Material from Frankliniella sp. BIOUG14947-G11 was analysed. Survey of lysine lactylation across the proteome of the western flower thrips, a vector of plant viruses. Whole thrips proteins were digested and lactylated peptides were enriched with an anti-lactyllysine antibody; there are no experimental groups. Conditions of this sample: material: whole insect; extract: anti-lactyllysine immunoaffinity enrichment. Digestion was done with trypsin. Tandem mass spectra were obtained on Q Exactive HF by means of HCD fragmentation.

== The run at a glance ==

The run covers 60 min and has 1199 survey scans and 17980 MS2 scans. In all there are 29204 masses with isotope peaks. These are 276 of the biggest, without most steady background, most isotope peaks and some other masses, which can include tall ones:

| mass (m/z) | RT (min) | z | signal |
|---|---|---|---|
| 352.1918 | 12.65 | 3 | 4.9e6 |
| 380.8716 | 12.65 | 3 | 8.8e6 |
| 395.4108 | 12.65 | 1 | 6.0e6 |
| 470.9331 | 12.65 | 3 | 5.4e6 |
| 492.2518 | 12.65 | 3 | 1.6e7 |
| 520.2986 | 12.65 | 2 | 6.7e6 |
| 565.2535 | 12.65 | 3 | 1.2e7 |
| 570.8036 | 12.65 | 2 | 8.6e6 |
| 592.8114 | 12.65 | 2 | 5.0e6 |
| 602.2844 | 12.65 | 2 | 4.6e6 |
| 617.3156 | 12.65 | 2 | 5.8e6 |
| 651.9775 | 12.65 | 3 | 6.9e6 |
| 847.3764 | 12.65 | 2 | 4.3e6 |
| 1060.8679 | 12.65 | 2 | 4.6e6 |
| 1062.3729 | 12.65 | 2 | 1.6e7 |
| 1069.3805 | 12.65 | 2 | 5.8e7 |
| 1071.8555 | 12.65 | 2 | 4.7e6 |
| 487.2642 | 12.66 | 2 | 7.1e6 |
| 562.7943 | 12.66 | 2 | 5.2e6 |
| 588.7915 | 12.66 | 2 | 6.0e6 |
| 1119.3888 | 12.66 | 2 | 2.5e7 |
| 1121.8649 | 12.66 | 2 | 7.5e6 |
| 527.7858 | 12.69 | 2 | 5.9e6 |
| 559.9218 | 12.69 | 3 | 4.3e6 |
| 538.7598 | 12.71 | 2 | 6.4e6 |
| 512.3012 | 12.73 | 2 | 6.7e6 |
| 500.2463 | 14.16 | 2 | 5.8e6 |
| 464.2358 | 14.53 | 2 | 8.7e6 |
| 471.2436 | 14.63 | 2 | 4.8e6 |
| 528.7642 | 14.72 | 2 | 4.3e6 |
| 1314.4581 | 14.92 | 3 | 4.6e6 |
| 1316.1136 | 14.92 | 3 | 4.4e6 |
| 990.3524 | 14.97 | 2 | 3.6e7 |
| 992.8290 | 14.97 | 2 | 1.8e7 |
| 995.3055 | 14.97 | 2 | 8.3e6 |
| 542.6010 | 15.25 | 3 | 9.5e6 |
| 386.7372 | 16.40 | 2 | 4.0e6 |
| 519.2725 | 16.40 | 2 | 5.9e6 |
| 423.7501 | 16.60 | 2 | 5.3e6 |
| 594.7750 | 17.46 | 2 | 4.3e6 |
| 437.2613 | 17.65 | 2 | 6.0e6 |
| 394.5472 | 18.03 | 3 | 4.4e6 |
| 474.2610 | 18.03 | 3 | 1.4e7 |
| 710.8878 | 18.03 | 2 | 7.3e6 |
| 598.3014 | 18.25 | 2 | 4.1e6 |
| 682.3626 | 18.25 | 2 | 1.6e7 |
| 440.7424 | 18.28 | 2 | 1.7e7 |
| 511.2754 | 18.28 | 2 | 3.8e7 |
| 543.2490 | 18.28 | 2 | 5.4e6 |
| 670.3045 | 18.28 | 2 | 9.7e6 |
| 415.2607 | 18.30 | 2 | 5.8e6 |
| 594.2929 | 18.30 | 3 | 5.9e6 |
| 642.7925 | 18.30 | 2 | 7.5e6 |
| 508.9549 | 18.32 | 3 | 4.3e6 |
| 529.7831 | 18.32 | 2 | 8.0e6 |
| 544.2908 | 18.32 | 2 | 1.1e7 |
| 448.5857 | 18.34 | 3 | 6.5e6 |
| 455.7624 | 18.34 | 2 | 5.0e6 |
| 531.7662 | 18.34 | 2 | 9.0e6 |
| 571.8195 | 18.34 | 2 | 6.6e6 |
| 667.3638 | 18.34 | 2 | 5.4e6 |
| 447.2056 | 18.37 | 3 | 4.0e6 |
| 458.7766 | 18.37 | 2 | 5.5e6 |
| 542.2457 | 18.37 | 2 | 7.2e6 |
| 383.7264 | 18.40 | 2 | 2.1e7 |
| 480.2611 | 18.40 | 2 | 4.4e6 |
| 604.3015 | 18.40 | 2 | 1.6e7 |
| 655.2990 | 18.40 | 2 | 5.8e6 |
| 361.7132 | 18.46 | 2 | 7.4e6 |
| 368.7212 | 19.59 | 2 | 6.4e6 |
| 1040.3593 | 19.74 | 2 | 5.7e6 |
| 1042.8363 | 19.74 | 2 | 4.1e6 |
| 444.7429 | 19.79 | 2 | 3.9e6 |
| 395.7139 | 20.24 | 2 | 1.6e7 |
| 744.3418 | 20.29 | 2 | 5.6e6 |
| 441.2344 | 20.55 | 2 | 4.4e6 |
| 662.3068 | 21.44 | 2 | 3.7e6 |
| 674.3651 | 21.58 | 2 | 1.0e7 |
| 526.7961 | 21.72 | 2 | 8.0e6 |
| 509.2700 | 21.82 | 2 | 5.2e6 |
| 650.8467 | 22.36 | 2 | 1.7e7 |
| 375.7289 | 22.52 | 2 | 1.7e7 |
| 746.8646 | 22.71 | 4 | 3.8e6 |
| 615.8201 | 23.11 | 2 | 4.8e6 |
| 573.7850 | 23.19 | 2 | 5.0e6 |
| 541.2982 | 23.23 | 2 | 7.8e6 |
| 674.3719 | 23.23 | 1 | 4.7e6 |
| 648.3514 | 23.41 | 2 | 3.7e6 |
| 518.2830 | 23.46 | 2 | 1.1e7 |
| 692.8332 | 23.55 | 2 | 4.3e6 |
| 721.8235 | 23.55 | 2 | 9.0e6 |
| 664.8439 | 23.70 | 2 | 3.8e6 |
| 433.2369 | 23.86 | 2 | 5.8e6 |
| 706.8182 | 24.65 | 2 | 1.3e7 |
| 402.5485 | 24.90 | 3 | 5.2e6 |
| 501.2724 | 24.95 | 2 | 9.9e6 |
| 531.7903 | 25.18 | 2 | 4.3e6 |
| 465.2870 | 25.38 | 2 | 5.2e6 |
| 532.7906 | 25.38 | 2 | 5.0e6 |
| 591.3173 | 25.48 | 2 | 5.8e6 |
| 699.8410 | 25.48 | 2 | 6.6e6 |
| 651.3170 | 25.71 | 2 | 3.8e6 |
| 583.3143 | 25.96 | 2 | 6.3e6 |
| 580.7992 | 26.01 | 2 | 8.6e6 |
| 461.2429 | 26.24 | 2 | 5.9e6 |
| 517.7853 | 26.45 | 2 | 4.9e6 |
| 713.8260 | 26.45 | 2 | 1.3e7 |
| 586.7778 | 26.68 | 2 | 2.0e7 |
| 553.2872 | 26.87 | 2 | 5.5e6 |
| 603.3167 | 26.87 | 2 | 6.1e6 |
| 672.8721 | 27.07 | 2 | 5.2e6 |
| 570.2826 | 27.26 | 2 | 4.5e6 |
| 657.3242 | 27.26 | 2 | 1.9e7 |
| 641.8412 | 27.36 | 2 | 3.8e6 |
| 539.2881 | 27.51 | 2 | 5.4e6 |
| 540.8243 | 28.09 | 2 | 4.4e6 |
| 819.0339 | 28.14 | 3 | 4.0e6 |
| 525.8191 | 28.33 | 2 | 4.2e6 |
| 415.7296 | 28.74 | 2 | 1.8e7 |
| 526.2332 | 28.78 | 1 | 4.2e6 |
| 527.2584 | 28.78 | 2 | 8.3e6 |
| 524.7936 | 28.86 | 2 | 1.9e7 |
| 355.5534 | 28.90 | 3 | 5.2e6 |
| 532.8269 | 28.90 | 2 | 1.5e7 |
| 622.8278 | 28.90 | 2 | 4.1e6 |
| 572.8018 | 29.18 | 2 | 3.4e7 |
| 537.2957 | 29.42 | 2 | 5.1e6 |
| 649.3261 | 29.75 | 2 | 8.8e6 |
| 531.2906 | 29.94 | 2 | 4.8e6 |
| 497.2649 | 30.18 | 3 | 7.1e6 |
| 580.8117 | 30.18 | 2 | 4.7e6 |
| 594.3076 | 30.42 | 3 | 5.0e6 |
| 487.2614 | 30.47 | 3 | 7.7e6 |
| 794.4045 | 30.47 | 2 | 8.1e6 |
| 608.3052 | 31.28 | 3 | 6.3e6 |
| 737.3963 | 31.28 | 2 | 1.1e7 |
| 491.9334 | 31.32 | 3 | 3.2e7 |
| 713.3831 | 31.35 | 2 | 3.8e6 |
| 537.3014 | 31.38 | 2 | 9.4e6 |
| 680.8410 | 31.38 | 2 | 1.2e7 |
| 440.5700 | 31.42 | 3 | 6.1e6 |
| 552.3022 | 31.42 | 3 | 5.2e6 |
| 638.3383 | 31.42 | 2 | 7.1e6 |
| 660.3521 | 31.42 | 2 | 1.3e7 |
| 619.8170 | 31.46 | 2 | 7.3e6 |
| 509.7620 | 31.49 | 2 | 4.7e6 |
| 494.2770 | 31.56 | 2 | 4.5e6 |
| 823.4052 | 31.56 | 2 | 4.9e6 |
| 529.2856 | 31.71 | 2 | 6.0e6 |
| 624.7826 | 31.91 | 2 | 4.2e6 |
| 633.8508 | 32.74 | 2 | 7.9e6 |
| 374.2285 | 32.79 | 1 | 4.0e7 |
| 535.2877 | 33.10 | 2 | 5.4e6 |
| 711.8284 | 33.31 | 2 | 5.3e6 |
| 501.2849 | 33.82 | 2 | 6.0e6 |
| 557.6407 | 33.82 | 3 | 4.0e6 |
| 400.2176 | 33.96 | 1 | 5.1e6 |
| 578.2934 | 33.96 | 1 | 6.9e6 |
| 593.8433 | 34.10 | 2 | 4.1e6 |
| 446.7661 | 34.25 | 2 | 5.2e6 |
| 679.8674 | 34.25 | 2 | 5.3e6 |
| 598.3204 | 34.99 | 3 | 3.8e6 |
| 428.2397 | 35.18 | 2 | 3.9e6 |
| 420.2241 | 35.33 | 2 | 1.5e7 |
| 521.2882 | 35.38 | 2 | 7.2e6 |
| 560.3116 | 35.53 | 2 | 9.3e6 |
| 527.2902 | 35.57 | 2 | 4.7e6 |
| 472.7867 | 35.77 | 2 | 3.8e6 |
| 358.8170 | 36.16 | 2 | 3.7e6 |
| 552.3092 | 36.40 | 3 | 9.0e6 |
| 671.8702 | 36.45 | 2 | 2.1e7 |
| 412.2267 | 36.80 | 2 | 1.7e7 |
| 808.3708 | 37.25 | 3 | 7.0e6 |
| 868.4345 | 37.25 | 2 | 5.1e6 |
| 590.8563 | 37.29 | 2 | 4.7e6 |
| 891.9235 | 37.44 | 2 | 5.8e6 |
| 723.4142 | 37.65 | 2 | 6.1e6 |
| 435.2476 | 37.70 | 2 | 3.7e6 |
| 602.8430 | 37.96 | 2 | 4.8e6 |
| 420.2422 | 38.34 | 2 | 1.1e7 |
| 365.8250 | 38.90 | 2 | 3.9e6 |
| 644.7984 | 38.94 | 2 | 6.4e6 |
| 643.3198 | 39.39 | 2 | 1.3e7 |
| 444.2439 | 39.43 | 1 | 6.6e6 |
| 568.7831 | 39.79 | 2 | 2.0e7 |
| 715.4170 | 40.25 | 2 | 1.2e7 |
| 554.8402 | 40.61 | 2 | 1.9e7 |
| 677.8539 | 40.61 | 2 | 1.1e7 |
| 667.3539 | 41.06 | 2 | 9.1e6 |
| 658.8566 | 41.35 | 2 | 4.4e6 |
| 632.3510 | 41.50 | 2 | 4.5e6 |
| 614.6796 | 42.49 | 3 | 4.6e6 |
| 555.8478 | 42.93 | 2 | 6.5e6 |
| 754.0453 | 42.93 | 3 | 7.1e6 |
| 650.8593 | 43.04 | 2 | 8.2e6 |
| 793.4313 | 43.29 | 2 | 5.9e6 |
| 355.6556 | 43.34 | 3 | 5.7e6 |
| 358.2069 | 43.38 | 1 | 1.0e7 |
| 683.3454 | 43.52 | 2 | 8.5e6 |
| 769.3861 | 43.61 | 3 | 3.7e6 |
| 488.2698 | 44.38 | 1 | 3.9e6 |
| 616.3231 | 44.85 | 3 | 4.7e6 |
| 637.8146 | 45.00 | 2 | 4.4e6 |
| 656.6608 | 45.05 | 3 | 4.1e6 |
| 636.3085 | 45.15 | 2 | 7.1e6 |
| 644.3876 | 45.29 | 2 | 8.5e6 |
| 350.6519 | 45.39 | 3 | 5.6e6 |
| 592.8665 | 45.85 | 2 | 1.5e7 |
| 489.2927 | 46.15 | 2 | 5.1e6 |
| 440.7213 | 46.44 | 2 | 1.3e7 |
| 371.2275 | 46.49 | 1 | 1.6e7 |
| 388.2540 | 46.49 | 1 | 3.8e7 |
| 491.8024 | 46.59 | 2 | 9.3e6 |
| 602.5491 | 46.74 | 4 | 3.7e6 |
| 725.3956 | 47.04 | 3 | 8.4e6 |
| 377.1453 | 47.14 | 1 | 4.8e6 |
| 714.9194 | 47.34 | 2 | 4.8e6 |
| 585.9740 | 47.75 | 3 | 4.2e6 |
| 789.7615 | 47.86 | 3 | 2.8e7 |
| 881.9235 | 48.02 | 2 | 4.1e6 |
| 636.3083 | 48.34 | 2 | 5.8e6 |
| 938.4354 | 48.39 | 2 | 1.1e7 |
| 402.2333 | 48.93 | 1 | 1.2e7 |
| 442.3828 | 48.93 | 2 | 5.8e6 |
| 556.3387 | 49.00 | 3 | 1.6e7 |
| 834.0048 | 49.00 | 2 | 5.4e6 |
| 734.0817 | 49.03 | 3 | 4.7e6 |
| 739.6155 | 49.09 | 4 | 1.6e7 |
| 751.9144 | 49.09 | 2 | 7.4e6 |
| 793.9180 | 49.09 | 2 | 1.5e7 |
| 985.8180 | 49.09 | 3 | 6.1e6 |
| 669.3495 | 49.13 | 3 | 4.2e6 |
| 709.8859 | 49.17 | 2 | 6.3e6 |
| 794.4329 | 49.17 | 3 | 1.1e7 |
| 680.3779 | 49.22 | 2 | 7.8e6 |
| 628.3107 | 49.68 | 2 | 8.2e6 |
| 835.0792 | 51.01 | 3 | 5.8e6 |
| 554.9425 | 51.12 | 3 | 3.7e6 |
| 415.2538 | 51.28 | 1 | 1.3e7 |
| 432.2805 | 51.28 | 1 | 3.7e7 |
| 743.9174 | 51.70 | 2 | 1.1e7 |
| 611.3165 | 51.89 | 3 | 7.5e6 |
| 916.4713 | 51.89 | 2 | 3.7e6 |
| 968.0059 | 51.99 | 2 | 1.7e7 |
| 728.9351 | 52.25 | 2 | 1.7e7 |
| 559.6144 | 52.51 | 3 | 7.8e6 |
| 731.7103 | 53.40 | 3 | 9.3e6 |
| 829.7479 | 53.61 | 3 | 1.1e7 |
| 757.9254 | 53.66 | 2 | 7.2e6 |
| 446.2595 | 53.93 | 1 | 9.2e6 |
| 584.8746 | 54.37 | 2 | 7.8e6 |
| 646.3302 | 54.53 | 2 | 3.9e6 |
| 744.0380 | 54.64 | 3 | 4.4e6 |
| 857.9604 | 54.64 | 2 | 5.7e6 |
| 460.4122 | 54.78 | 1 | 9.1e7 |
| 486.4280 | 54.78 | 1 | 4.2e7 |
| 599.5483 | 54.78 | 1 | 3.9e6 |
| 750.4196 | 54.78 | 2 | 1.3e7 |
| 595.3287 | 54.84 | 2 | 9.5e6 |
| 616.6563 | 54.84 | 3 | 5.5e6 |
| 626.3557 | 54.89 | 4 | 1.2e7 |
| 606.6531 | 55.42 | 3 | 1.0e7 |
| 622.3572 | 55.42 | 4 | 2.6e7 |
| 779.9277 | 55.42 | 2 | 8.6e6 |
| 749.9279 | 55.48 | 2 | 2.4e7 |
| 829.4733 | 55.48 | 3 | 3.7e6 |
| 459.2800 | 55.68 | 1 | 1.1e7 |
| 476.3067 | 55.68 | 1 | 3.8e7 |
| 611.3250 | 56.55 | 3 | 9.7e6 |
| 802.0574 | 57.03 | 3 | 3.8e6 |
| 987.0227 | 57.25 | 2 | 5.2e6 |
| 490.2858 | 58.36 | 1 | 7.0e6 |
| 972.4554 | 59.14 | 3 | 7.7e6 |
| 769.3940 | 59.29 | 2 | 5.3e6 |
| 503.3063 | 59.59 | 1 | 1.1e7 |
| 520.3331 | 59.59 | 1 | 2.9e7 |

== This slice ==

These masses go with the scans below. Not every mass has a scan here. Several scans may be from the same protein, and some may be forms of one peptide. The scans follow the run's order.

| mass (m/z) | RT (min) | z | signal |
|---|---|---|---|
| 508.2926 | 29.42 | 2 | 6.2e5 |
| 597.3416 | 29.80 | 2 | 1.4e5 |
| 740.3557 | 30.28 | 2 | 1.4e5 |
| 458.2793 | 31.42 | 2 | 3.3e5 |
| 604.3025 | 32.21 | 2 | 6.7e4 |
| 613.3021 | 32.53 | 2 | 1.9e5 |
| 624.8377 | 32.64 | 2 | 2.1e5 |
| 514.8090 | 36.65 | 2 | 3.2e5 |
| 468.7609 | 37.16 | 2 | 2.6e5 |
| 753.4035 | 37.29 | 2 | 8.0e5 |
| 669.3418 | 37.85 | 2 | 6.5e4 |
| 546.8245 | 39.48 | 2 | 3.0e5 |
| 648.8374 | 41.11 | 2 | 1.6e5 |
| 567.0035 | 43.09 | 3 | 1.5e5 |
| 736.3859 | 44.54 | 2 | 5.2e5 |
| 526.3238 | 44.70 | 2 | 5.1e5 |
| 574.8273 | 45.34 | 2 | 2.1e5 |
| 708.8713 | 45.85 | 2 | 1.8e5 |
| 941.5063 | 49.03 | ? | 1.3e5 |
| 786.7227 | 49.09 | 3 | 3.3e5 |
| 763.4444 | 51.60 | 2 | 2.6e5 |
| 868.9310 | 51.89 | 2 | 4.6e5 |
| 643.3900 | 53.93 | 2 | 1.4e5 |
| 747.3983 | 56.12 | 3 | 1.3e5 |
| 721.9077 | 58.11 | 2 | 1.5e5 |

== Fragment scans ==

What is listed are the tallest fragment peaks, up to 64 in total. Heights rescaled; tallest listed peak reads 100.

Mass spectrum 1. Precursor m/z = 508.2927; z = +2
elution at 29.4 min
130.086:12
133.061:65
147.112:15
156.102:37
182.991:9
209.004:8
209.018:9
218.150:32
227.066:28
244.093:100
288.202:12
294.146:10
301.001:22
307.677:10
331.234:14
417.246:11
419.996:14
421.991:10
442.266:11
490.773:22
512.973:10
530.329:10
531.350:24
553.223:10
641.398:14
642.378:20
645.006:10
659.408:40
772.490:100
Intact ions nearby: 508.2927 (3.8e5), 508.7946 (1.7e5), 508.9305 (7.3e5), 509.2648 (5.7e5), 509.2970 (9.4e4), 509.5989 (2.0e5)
Match: DQIQK(lac)LAK
Confidence: 90%
Next best: none
Protein: Small ribosomal subunit protein uS15 (LOC113207411, A0A9C6U065, Frankliniella occidentalis)
Peak labels:
y1-NH3+: 130.086
y1+: 147.112
y2+: 218.150
b2-NH3+: 227.066
b2+: 244.093
y3+: 331.234
y7-NH3++: 442.266
y4+: 531.350
y5-NH3+: 642.378
y5+: 659.408
y6+: 772.490

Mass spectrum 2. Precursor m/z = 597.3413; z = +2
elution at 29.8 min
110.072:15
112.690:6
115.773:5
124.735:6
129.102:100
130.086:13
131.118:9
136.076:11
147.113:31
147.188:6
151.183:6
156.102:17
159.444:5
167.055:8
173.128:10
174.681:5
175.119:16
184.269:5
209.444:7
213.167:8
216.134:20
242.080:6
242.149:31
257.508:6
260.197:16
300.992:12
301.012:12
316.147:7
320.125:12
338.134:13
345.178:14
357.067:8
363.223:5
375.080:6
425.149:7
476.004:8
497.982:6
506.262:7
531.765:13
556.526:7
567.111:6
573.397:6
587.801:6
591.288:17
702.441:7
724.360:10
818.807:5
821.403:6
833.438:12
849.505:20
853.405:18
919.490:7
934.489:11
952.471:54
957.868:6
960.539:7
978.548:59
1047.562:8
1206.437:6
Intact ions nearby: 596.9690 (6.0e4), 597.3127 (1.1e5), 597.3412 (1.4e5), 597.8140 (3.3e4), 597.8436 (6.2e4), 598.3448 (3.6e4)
Match: SKEFEK(lac)IIK
Confidence: 90%
Next best: none
Protein: fumarate hydratase (LOC113211942, A0A6J1T3T7, Frankliniella occidentalis)
Peak labels:
y1-H2O+: 129.102
y1-NH3+: 130.086
y1+: 147.113
b2+: 216.134
y2+: 260.197
b3+: 345.178
y4+: 573.397
y5+: 702.441
b6+: 821.403
y6+: 849.505
b7+: 934.489
y7-H2O+: 960.539
y7+: 978.548
b8+: 1047.562

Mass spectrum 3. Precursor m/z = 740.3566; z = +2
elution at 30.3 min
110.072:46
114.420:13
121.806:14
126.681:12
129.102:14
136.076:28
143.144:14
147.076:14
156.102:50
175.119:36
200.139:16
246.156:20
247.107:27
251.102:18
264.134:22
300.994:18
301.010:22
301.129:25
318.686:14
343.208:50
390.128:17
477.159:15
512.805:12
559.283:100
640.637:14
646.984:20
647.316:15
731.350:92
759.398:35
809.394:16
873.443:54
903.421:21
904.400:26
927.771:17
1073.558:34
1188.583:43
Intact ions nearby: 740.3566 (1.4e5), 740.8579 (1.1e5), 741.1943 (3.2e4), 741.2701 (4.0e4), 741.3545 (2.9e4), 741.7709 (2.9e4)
Match: QYDSLNK(lac)PSEAR
Confidence: 90%
Next best: none
Protein: UTP--glucose-1-phosphate uridylyltransferase (LOC113216006, A0A9C6XQA2, Frankliniella occidentalis)
Peak labels:
Y immonium: 136.076
y1+: 175.119
y2+: 246.156
a2+: 264.134
b3-NH3+: 390.128
b4-NH3+: 477.159
y5+: 559.283
precursor-H2O++: 731.350
y6+: 759.398
y7+: 873.443
b7-H2O+: 903.421
b7-NH3+: 904.400
y9+: 1073.558
y10+: 1188.583

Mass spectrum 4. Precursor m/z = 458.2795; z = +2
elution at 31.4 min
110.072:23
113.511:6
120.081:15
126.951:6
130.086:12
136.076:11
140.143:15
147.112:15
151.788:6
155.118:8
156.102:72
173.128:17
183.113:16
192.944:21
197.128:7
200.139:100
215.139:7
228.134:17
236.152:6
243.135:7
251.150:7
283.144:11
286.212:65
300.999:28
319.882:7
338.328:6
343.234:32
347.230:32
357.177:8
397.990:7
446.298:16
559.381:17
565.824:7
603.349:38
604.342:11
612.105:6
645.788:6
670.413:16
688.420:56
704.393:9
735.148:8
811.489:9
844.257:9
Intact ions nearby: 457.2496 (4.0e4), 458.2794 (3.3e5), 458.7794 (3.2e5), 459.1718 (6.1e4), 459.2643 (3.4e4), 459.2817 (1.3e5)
Match: LNELVK(lac)K
Confidence: 90%
Next best: none
Protein: Proteoglycan 4 (LOC113206308, A0A6J1SAN1, Frankliniella occidentalis)
Peak labels:
y1-NH3+: 130.086
y1+: 147.112
a2+: 200.139
b2+: 228.134
y2+: 347.230
b3+: 357.177
y3+: 446.298
y4+: 559.381
y5-H2O+: 670.413
y5+: 688.420

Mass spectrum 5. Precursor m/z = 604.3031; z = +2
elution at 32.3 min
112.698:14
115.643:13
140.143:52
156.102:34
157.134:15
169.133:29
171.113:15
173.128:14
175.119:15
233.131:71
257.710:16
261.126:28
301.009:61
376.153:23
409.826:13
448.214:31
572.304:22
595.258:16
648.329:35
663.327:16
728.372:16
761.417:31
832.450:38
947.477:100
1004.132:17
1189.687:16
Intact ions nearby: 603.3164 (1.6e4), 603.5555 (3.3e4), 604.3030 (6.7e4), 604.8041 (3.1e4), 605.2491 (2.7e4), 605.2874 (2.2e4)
Match: M(ox)LDALK(lac)ASDR
Confidence: 90%
Next best: none
Protein: Flavin reductase (NADPH) isoform X1 (LOC113215946, A0A6J1TI42, Frankliniella occidentalis)
Peak labels:
y1+: 175.119
a2+: 233.131
b2+: 261.126
b3+: 376.153
y4+: 448.214
precursor-CH4SO++: 572.304
y5+: 648.329
y6+: 761.417
y7+: 832.450
y8+: 947.477

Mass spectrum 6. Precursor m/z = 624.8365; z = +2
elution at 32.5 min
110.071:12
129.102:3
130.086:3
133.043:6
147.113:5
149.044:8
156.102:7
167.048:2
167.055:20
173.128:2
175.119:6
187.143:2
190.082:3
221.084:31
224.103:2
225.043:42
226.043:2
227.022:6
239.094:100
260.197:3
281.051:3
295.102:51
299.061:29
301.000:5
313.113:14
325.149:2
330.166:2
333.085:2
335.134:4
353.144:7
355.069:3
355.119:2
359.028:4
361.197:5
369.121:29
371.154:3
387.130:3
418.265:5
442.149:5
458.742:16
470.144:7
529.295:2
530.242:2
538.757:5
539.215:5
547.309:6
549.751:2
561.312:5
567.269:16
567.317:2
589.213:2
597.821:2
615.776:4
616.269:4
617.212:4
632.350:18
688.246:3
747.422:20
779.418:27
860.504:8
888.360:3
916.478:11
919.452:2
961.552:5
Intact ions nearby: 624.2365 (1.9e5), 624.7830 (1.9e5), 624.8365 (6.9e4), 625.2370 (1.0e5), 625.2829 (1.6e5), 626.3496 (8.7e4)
Match: EGTTLK(lac)ESALK
Confidence: 40%
Next best: none
Protein: fumarate hydratase (LOC113211942, A0A6J1T3T7, Frankliniella occidentalis), if the peptide is right
Peak labels:
y1-H2O+: 129.102
y1-NH3+: 130.086
y1+: 147.113
y2+: 260.197
b4-H2O+: 371.154
y4+: 418.265
y5-H2O+: 529.295
y5+: 547.309
y6+: 747.422
y7+: 860.504
y8+: 961.552

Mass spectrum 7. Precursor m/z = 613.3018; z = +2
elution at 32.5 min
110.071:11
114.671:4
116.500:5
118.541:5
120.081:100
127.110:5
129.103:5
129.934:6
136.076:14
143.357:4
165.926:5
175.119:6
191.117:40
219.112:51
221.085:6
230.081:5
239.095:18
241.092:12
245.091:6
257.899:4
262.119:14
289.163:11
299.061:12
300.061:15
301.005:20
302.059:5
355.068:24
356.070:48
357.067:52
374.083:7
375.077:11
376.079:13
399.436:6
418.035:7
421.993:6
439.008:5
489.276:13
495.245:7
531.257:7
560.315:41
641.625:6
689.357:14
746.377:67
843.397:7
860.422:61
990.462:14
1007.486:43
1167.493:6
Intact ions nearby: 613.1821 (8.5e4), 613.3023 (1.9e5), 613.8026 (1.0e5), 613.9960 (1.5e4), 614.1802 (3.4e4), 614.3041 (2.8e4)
Match: FAFNGEAK(lac)NR
Confidence: 90%
Next best: none
Protein: Inorganic pyrophosphatase (LOC113203045, A0A6J1S3F5, Frankliniella occidentalis)
Peak labels:
F immonium: 120.081
y1+: 175.119
a2+: 191.117
b2+: 219.112
internal FN: 262.119
y2+: 289.163
y3+: 489.276
y8-H2O++: 495.245
y9-NH3++: 531.257
y4+: 560.315
y5+: 689.357
y6+: 746.377
y7-NH3+: 843.397
y7+: 860.422
y8-NH3+: 990.462
y8+: 1007.486

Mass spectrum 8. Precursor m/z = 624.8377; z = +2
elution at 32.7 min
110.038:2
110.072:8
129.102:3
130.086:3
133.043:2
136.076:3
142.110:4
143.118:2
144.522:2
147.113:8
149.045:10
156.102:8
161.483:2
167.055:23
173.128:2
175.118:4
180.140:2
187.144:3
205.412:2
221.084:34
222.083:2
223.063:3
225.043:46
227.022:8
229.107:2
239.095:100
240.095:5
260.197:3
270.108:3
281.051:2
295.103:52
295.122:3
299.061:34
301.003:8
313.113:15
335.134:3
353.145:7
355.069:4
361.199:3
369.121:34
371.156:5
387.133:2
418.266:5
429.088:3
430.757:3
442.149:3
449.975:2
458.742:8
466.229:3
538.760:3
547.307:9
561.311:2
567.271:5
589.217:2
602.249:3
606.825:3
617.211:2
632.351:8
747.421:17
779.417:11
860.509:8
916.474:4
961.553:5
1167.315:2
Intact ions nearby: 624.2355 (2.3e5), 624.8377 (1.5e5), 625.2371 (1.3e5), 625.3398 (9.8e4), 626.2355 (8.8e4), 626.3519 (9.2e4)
Match: EGTTLK(lac)ESALK
Confidence: 40%
Next best: none
Protein: fumarate hydratase (LOC113211942, A0A6J1T3T7, Frankliniella occidentalis), if the peptide is right
Peak labels:
y1-H2O+: 129.102
y1-NH3+: 130.086
y1+: 147.113
y2+: 260.197
b3-H2O+: 270.108
b4-H2O+: 371.156
y4+: 418.266
y7++: 430.757
y5+: 547.307
y6+: 747.421
y7+: 860.509
y8+: 961.553

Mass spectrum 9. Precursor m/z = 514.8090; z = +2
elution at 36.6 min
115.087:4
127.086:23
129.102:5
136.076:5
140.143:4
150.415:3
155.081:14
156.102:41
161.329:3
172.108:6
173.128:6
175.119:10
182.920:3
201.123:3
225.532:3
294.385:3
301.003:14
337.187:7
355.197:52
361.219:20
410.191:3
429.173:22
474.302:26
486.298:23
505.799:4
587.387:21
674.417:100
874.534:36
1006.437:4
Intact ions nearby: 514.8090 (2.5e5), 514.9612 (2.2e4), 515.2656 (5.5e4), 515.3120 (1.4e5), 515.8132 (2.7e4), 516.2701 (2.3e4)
Match: GPK(lac)SIISVR
Confidence: 90%
Next best: none
Protein: UTP--glucose-1-phosphate uridylyltransferase (LOC113216006, A0A9C6XQA2, Frankliniella occidentalis)
Peak labels:
a2+: 127.086
b2+: 155.081
internal SI-CO: 173.128
y1+: 175.119
internal SI: 201.123
b3-H2O+: 337.187
b3+: 355.197
y3+: 361.219
y4+: 474.302
y8++: 486.298
precursor-H2O++: 505.799
y5+: 587.387
y6+: 674.417
y7+: 874.534

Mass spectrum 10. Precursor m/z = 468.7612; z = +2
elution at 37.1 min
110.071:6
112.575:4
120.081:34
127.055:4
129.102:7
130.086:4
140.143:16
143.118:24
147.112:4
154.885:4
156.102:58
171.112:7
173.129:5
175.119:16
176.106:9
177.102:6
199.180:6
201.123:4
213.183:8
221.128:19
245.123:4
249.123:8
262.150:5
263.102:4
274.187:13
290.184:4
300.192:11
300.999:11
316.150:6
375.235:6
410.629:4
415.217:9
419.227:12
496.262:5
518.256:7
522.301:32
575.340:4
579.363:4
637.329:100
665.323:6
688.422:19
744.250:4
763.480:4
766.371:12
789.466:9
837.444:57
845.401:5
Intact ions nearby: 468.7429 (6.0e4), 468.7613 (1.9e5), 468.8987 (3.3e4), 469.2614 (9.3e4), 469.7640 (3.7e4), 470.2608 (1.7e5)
Match: VK(lac)DFLSR
Confidence: 90%
Next best: none
Protein: UTP--glucose-1-phosphate uridylyltransferase (LOC113216006, A0A9C6XQA2, Frankliniella occidentalis)
Peak labels:
F immonium: 120.081
internal LS-CO: 173.129
y1+: 175.119
internal LS: 201.123
y2-NH3+: 245.123
y2+: 262.150
internal DF: 263.102
b2+: 300.192
internal K(lac)D: 316.150
y3+: 375.235
b3+: 415.217
y6++: 419.227
y4+: 522.301
y5+: 637.329
y6+: 837.444

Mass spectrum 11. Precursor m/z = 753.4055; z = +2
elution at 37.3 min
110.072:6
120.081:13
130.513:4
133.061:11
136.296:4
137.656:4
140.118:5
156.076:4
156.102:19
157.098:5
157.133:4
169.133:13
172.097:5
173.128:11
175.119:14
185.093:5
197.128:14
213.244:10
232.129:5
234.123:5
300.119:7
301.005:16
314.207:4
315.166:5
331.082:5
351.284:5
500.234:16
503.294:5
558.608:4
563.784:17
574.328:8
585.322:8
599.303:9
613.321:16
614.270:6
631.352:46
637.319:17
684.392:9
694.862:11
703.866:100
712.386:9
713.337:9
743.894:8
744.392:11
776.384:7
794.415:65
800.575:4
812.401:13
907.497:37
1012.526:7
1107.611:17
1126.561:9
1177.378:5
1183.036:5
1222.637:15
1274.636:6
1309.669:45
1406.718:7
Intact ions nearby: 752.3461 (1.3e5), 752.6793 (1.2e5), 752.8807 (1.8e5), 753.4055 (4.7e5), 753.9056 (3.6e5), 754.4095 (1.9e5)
Match: VPSDK(lac)LYGAQTVR
Confidence: 90%
Next best: none
Protein: fumarate hydratase (LOC113211942, A0A6J1T3T7, Frankliniella occidentalis)
Peak labels:
internal PS-CO: 157.098
a2+: 169.133
y1+: 175.119
internal PS: 185.093
b2+: 197.128
internal PSD: 300.119
internal K(lac)L: 314.207
internal PSDK(lac): 500.234
y4+: 503.294
y5+: 574.328
b5+: 599.303
internal PSDK(lac)L: 613.321
y6+: 631.352
a6+: 684.392
y12-H2O++: 694.862
y12++: 703.866
b6+: 712.386
precursor-H2O++: 744.392
internal PSDK(lac)LY: 776.384
y7+: 794.415
y8+: 907.497
y9+: 1107.611
y10+: 1222.637
y11+: 1309.669
y12+: 1406.718

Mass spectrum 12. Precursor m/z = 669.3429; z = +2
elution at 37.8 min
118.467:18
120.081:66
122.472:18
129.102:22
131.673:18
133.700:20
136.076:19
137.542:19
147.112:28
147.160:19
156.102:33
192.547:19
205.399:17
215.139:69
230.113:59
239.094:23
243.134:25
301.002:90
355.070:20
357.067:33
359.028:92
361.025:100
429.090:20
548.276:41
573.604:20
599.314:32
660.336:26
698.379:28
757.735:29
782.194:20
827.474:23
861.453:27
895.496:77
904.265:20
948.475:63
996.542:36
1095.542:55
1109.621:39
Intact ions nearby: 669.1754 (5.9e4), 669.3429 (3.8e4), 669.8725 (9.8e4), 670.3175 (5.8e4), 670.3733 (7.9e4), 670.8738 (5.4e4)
Match: ELFSYVDK(lac)HK
Confidence: 85%
Next best: none
Protein: Cytosolic non-specific dipeptidase (LOC113203520, A0A6J1S5L1, Frankliniella occidentalis)
Peak labels:
F immonium: 120.081
y1-H2O+: 129.102
Y immonium: 136.076
y1+: 147.112
a2+: 215.139
b2+: 243.134
y8++: 548.276
y4+: 599.314
precursor-H2O++: 660.336
y5+: 698.379
y6+: 861.453
y7+: 948.475
y8+: 1095.542

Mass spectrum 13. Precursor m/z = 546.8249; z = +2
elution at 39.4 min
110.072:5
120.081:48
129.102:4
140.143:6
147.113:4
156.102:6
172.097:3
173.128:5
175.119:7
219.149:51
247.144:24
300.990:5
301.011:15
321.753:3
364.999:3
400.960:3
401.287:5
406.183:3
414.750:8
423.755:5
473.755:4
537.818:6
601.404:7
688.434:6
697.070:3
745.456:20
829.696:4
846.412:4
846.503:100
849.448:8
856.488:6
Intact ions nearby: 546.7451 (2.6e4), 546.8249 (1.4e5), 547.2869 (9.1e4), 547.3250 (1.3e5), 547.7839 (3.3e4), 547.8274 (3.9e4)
Match: FVTGSK(lac)ILR
Confidence: 90%
Next best: none
Protein: Small ribosomal subunit protein uS15 (LOC113207411, A0A9C6U065, Frankliniella occidentalis)
Peak labels:
F immonium: 120.081
y1+: 175.119
a2+: 219.149
b2+: 247.144
y3+: 401.287
y7-H2O++: 414.750
y7++: 423.755
precursor-H2O++: 537.818
y4+: 601.404
y5+: 688.434
y6+: 745.456
y7+: 846.503

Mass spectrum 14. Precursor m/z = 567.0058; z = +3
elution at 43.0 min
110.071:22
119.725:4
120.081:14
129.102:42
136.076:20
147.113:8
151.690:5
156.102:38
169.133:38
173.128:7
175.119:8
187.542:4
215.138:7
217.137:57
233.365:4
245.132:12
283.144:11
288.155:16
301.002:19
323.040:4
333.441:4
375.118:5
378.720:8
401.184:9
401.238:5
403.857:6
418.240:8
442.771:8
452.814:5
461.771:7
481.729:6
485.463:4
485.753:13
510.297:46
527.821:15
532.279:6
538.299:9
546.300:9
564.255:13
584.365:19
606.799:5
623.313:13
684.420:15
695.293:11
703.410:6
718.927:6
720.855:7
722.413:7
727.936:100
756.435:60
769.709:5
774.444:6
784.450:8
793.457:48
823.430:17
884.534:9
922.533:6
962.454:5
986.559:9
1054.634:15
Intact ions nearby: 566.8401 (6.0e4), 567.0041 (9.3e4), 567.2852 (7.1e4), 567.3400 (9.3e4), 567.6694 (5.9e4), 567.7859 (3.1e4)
Match: IMSK(lac)LGLKPIQGVSR
Confidence: 90%
Next best: none
Protein: Nascent polypeptide-associated complex subunit alpha (LOC113204225, A0A9C6U7R3, Frankliniella occidentalis)
Peak labels:
y1+: 175.119
a2+: 217.137
b2+: 245.132
internal SK(lac): 288.155
y7++: 378.720
internal SK(lac)L: 401.238
y4+: 418.240
y8++: 442.771
y10++: 527.821
b4+: 532.279
y5+: 546.300
y11++: 584.365
y12++: 684.420
y13-H2O++: 718.927
y13++: 727.936
y7+: 756.435
y14-H2O++: 784.450
y14++: 793.457
y8+: 884.534
y10+: 1054.634

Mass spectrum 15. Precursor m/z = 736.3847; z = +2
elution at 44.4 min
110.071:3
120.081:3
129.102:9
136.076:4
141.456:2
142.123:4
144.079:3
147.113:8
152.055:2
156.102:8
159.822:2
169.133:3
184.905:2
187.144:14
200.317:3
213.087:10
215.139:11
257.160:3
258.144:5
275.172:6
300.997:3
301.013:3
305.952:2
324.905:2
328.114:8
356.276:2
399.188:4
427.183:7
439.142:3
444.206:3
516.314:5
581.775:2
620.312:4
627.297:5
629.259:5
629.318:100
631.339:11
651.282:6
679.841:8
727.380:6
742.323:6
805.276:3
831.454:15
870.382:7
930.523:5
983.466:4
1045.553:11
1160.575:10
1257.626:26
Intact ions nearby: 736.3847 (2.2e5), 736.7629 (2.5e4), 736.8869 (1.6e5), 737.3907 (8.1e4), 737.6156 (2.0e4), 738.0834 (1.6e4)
Match: LTPDDVK(lac)DQIQK
Confidence: 90%
Next best: none
Protein: Small ribosomal subunit protein uS15 (LOC113207411, A0A9C6U065, Frankliniella occidentalis)
Peak labels:
y1-H2O+: 129.102
y1+: 147.113
a2+: 187.144
internal PD: 213.087
b2+: 215.139
y2-H2O+: 257.160
y2-NH3+: 258.144
y2+: 275.172
internal PDD: 328.114
internal PDDV: 427.183
internal K(lac)DQ: 444.206
y4+: 516.314
y10-H2O++: 620.312
internal PDDVK(lac): 627.297
y10++: 629.318
y5+: 631.339
y11++: 679.841
precursor-H2O++: 727.380
internal PDDVK(lac)D: 742.323
y6+: 831.454
y7+: 930.523
y8+: 1045.553
y9+: 1160.575
y10+: 1257.626

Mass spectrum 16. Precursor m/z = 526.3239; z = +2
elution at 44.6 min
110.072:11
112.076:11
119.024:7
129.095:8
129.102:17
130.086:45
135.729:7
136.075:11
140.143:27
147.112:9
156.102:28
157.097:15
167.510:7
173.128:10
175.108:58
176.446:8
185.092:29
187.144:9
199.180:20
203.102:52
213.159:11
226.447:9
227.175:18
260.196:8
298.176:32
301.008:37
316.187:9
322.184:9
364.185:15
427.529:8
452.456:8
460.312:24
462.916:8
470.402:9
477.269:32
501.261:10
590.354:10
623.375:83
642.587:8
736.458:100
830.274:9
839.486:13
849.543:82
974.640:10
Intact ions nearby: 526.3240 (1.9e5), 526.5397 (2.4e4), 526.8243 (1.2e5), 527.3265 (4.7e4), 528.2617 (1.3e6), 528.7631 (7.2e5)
Match: TTILYK(lac)LK
Confidence: 90%
Next best: none
Protein: ADP-ribosylation factor (LOC113208930, A0A6J1SRK2, Frankliniella occidentalis)
Peak labels:
y1-H2O+: 129.102
y1-NH3+: 130.086
Y immonium: 136.075
y1+: 147.112
a2+: 175.108
b2-H2O+: 185.092
internal IL-CO: 199.180
b2+: 203.102
internal IL: 227.175
y2+: 260.196
b3-H2O+: 298.176
b3+: 316.187
internal YK(lac): 364.185
y3+: 460.312
internal LYK(lac): 477.269
internal ILYK(lac): 590.354
y4+: 623.375
y5+: 736.458
y6+: 849.543

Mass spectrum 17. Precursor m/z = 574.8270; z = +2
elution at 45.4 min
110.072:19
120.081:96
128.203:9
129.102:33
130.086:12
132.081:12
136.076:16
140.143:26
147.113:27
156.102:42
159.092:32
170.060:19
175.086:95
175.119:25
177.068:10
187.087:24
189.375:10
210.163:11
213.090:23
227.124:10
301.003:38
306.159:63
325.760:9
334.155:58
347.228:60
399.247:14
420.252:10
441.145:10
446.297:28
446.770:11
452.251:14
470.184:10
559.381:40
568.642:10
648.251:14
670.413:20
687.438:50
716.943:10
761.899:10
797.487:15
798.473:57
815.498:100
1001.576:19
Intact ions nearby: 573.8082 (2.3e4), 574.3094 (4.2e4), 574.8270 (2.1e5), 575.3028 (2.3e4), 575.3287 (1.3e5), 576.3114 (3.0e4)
Match: FWQQLVK(lac)K
Confidence: 90%
Next best: none
Protein: Inorganic pyrophosphatase (LOC113203045, A0A6J1S3F5, Frankliniella occidentalis)
Peak labels:
F immonium: 120.081
y1-H2O+: 129.102
y1-NH3+: 130.086
y1+: 147.113
W immonium: 159.092
a2+: 306.159
b2+: 334.155
y2+: 347.228
y3+: 446.297
y4+: 559.381
y5-NH3+: 670.413
y5+: 687.438
y6-NH3+: 798.473
y6+: 815.498
y7+: 1001.576

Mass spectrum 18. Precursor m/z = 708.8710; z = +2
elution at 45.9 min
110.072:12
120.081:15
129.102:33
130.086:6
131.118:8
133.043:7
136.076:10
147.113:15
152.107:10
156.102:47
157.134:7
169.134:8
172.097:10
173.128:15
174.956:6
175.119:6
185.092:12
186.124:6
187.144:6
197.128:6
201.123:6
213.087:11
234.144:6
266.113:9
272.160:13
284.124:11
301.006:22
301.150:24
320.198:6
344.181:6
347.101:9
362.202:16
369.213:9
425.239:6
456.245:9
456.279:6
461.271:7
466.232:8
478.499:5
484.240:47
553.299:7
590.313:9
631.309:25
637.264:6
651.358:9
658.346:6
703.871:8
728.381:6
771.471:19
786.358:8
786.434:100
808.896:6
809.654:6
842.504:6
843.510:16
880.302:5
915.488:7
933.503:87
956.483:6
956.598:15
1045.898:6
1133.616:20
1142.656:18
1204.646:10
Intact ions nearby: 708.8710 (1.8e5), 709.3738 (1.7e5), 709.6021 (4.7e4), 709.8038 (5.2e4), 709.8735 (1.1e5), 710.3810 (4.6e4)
Match: DPAK(lac)FPVEVQSK
Confidence: 90%
Next best: none
Protein: Flavin reductase (NADPH) isoform X1 (LOC113215946, A0A6J1TI42, Frankliniella occidentalis)
Peak labels:
F immonium: 120.081
y1-H2O+: 129.102
y1-NH3+: 130.086
y1+: 147.113
internal PV-CO: 169.134
a2+: 185.092
internal PV: 197.128
b2+: 213.087
y2+: 234.144
b3-H2O+: 266.113
internal AK(lac): 272.160
b3+: 284.124
y3+: 362.202
internal PAK(lac): 369.213
internal PVEV: 425.239
a4+: 456.245
y4+: 461.271
b4-H2O+: 466.232
b4+: 484.240
internal PVEVQ: 553.299
y5+: 590.313
b5+: 631.309
y11++: 651.358
y7+: 786.434
y8-H2O+: 915.488
y8+: 933.503
y9+: 1133.616
y10+: 1204.646

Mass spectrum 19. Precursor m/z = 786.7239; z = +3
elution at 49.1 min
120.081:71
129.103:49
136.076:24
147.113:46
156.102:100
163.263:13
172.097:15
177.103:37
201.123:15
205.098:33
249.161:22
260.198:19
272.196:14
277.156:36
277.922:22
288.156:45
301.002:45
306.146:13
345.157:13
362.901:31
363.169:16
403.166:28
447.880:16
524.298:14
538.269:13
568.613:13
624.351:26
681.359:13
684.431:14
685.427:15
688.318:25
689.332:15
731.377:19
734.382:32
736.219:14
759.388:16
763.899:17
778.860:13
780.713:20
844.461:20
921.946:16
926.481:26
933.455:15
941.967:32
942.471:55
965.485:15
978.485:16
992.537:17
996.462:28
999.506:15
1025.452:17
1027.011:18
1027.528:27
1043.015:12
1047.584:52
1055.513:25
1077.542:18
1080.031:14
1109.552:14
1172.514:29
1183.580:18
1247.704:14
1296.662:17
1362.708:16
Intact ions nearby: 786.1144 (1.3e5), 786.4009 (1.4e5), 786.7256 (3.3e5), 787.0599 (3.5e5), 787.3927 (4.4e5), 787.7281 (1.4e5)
Match: GFTGIDQNYDK(lac)PEHPDLVIK
Confidence: 90%
Next best: none
Protein: Bifunctional 3'-phosphoadenosine 5'-phosphosulfate synthase (LOC113217648, A0A6J1TJE9, Frankliniella occidentalis)
Peak labels:
F immonium: 120.081
y1-H2O+: 129.103
Y immonium: 136.076
y1+: 147.113
a2+: 177.103
b2+: 205.098
y2+: 260.198
b3+: 306.146
b4-H2O+: 345.157
b4+: 363.169
y9++: 524.298
y10++: 624.351
y6+: 684.431
internal PEHPDL: 689.332
y15-NH3++: 933.455
y15++: 941.967
y15++ 13C: 942.471
y17++: 1027.011
y9+: 1047.584
y18++: 1077.542
y10+: 1247.704

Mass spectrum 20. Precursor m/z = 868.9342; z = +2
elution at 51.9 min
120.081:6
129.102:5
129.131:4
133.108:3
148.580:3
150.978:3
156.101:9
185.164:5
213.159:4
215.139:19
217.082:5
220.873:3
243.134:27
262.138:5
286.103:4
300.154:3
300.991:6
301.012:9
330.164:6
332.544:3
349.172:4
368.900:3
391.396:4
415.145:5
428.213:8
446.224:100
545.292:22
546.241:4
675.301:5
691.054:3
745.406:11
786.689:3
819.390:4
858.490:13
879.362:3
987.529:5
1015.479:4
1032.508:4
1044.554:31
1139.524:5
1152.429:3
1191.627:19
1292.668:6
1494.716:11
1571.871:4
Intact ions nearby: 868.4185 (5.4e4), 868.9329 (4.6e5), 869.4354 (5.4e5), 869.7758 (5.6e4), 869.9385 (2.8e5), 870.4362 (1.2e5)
Match: LESDTFGELK(lac)VPSDK
Confidence: 90%
Next best: none
Protein: fumarate hydratase (LOC113211942, A0A6J1T3T7, Frankliniella occidentalis)
Peak labels:
F immonium: 120.081
y1-H2O+: 129.102
a2+: 215.139
internal ES: 217.082
b2+: 243.134
y2+: 262.138
internal GEL: 300.154
b3+: 330.164
y3+: 349.172
y4-H2O+: 428.213
y4+: 446.224
y5+: 545.292
b5+: 546.241
b6-H2O+: 675.301
y6+: 745.406
y7+: 858.490
b8+: 879.362
y8+: 987.529
y9+: 1044.554
y10+: 1191.627
y11+: 1292.668
y13+: 1494.716

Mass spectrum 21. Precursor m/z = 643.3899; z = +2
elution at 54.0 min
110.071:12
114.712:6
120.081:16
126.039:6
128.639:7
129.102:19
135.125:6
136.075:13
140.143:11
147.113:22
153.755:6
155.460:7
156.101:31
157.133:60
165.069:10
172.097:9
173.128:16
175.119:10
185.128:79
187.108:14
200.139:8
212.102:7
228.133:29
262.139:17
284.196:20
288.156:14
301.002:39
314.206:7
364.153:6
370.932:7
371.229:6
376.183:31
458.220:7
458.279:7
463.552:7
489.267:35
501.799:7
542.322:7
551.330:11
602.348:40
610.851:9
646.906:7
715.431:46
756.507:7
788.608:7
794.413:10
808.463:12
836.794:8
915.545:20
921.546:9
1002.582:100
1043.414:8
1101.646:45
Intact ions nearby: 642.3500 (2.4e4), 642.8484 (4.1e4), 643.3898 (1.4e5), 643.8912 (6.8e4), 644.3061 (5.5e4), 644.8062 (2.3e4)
Match: ALVSK(lac)ILLNDK
Confidence: 90%
Next best: none
Protein: Ras-related protein Rab-44 isoform X1 (LOC113210492, A0A6J1T0S5, Frankliniella occidentalis)
Peak labels:
y1-H2O+: 129.102
y1+: 147.113
a2+: 157.133
b2+: 185.128
internal VS: 187.108
internal LN-CO: 200.139
internal LN: 228.133
y2+: 262.139
b3+: 284.196
internal SK(lac): 288.156
internal K(lac)I: 314.206
b4+: 371.229
y3+: 376.183
y7++: 458.279
y4+: 489.267
y8++: 501.799
y9-H2O++: 542.322
y9++: 551.330
y5+: 602.348
y6+: 715.431
y7+: 915.545
y8+: 1002.582
y9+: 1101.646

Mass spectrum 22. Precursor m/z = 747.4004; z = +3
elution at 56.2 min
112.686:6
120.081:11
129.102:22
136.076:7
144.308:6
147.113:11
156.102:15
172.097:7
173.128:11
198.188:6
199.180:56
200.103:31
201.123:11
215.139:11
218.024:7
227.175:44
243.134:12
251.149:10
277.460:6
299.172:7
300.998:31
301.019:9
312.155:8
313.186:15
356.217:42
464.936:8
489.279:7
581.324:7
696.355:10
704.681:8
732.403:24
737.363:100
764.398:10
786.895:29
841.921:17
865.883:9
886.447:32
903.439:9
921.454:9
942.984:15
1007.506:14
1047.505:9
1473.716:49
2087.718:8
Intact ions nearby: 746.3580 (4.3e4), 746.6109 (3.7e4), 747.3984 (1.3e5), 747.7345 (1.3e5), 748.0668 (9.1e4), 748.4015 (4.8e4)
Match: LLEIAQVPK(lac)EHVDDFTSVK
Confidence: 90%
Next best: none
Protein: UTP--glucose-1-phosphate uridylyltransferase (LOC113216006, A0A9C6XQA2, Frankliniella occidentalis)
Peak labels:
F immonium: 120.081
y1-H2O+: 129.102
y1+: 147.113
a2+: 199.180
internal AQ: 200.103
internal LE-CO: 215.139
b2+: 227.175
internal LE: 243.134
internal AQV: 299.172
internal IAQ: 313.186
b3+: 356.217
y5+: 581.324
y6+: 696.355
y12++: 737.363
b13-NH3++: 764.398
y13++: 786.895
y14-H2O++: 841.921
y15++: 886.447
y16++: 942.984
y17++: 1007.506
y9+: 1047.505
y12+: 1473.716

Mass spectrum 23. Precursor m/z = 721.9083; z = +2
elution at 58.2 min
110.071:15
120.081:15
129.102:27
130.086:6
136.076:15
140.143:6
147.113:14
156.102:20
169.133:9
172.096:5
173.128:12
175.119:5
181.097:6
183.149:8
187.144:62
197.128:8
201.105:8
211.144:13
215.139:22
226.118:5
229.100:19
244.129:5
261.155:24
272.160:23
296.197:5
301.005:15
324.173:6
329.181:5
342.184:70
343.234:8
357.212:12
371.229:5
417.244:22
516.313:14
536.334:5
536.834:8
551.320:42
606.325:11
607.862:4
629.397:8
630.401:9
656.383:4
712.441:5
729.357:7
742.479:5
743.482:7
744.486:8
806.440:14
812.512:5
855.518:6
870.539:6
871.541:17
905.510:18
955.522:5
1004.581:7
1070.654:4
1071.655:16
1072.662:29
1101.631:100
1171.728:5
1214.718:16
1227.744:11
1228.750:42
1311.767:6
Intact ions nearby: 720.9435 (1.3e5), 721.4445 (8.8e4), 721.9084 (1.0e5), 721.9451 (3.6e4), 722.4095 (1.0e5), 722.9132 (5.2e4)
Match: MPLPVVK(lac)GMGTLK
Confidence: 90%
Next best: none
Protein: fumarate hydratase (LOC113211942, A0A6J1T3T7, Frankliniella occidentalis)
Peak labels:
y1-H2O+: 129.102
y1-NH3+: 130.086
y1+: 147.113
a2+: 201.105
b2+: 229.100
internal GTL: 272.160
internal PVV: 296.197
b3-H2O+: 324.173
b3+: 342.184
y3-H2O+: 343.234
internal VK(lac)G: 357.212
y10++: 551.320
y6+: 606.325
y11++: 607.862
y12++: 656.383
y7+: 806.440
y8+: 905.510
y9+: 1004.581
y10+: 1101.631
y11+: 1214.718
y12+: 1311.767

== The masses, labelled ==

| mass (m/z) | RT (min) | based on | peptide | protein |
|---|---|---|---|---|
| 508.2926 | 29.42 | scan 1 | DQIQK(lac)LAK | Small ribosomal subunit protein uS15 (A0A9C6U065) |
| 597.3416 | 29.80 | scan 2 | SKEFEK(lac)IIK | fumarate hydratase (A0A6J1T3T7) |
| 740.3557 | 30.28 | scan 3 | QYDSLNK(lac)PSEAR | UTP--glucose-1-phosphate uridylyltransferase (A0A9C6XQA2) |
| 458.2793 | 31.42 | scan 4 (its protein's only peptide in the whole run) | LNELVK(lac)K | Proteoglycan 4 (A0A6J1SAN1) (rests on one peptide) |
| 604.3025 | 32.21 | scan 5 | M(ox)LDALK(lac)ASDR | Flavin reductase (NADPH) isoform X1 (A0A6J1TI42) |
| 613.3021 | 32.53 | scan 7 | FAFNGEAK(lac)NR | Inorganic pyrophosphatase (A0A6J1S3F5) |
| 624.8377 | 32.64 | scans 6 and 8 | EGTTLK(lac)ESALK (only a guess) | fumarate hydratase (A0A6J1T3T7), if the peptide is right |
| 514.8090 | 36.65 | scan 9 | GPK(lac)SIISVR | UTP--glucose-1-phosphate uridylyltransferase (A0A9C6XQA2) |
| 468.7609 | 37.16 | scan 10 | VK(lac)DFLSR | UTP--glucose-1-phosphate uridylyltransferase (A0A9C6XQA2) |
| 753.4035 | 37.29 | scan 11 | VPSDK(lac)LYGAQTVR | fumarate hydratase (A0A6J1T3T7) |
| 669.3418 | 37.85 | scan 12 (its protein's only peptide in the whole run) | ELFSYVDK(lac)HK | Cytosolic non-specific dipeptidase (A0A6J1S5L1) (rests on one peptide) |
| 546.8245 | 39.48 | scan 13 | FVTGSK(lac)ILR | Small ribosomal subunit protein uS15 (A0A9C6U065) |
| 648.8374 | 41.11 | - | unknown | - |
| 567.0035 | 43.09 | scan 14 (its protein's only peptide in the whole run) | IMSK(lac)LGLKPIQGVSR | Nascent polypeptide-associated complex subunit alpha (A0A9C6U7R3) (rests on one peptide) |
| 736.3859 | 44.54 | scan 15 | LTPDDVK(lac)DQIQK | Small ribosomal subunit protein uS15 (A0A9C6U065) |
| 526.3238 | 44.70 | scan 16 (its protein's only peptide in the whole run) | TTILYK(lac)LK | ADP-ribosylation factor (A0A6J1SRK2) (rests on one peptide) |
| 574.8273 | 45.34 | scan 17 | FWQQLVK(lac)K | Inorganic pyrophosphatase (A0A6J1S3F5) |
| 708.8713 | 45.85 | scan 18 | DPAK(lac)FPVEVQSK | Flavin reductase (NADPH) isoform X1 (A0A6J1TI42) |
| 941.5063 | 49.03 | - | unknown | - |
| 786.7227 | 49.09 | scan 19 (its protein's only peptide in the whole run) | GFTGIDQNYDK(lac)PEHPDLVIK | Bifunctional 3'-phosphoadenosine 5'-phosphosulfate synthase (A0A6J1TJE9) (rests on one peptide) |
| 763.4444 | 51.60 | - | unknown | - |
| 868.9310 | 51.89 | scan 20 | LESDTFGELK(lac)VPSDK | fumarate hydratase (A0A6J1T3T7) |
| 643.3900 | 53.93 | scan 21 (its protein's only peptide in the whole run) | ALVSK(lac)ILLNDK | Ras-related protein Rab-44 isoform X1 (A0A6J1T0S5) (rests on one peptide) |
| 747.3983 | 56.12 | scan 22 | LLEIAQVPK(lac)EHVDDFTSVK | UTP--glucose-1-phosphate uridylyltransferase (A0A9C6XQA2) |
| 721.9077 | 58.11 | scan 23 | MPLPVVK(lac)GMGTLK | fumarate hydratase (A0A6J1T3T7) |

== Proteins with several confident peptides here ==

- Scans 1, 13 and 15: 3 peptides of Small ribosomal subunit protein uS15 (LOC113207411, A0A9C6U065, Frankliniella occidentalis). These scans cover residues 28-42 and 65-73 of its 151 residues.
- Scans 2, 11, 20 and 23: 4 peptides of fumarate hydratase (LOC113211942, A0A6J1T3T7, Frankliniella occidentalis). These scans cover residues 45-67, 81-93 and 216-224 of its 504 residues. Scans 6 and 8 may belong here too.
- Scans 3, 9, 10 and 22: 4 peptides of UTP--glucose-1-phosphate uridylyltransferase (LOC113216006, A0A9C6XQA2, Frankliniella occidentalis). These scans cover residues 91-102, 127-135, 304-322 and 440-446 of its 509 residues.
- Scans 5 and 18: 2 peptides of Flavin reductase (NADPH) isoform X1 (LOC113215946, A0A6J1TI42, Frankliniella occidentalis). These scans cover residues 34-45 and 133-142 of its 248 residues.
- Scans 7 and 17: 2 peptides of Inorganic pyrophosphatase (LOC113203045, A0A6J1S3F5, Frankliniella occidentalis). These scans cover residues 230-239 and 252-259 of its 314 residues.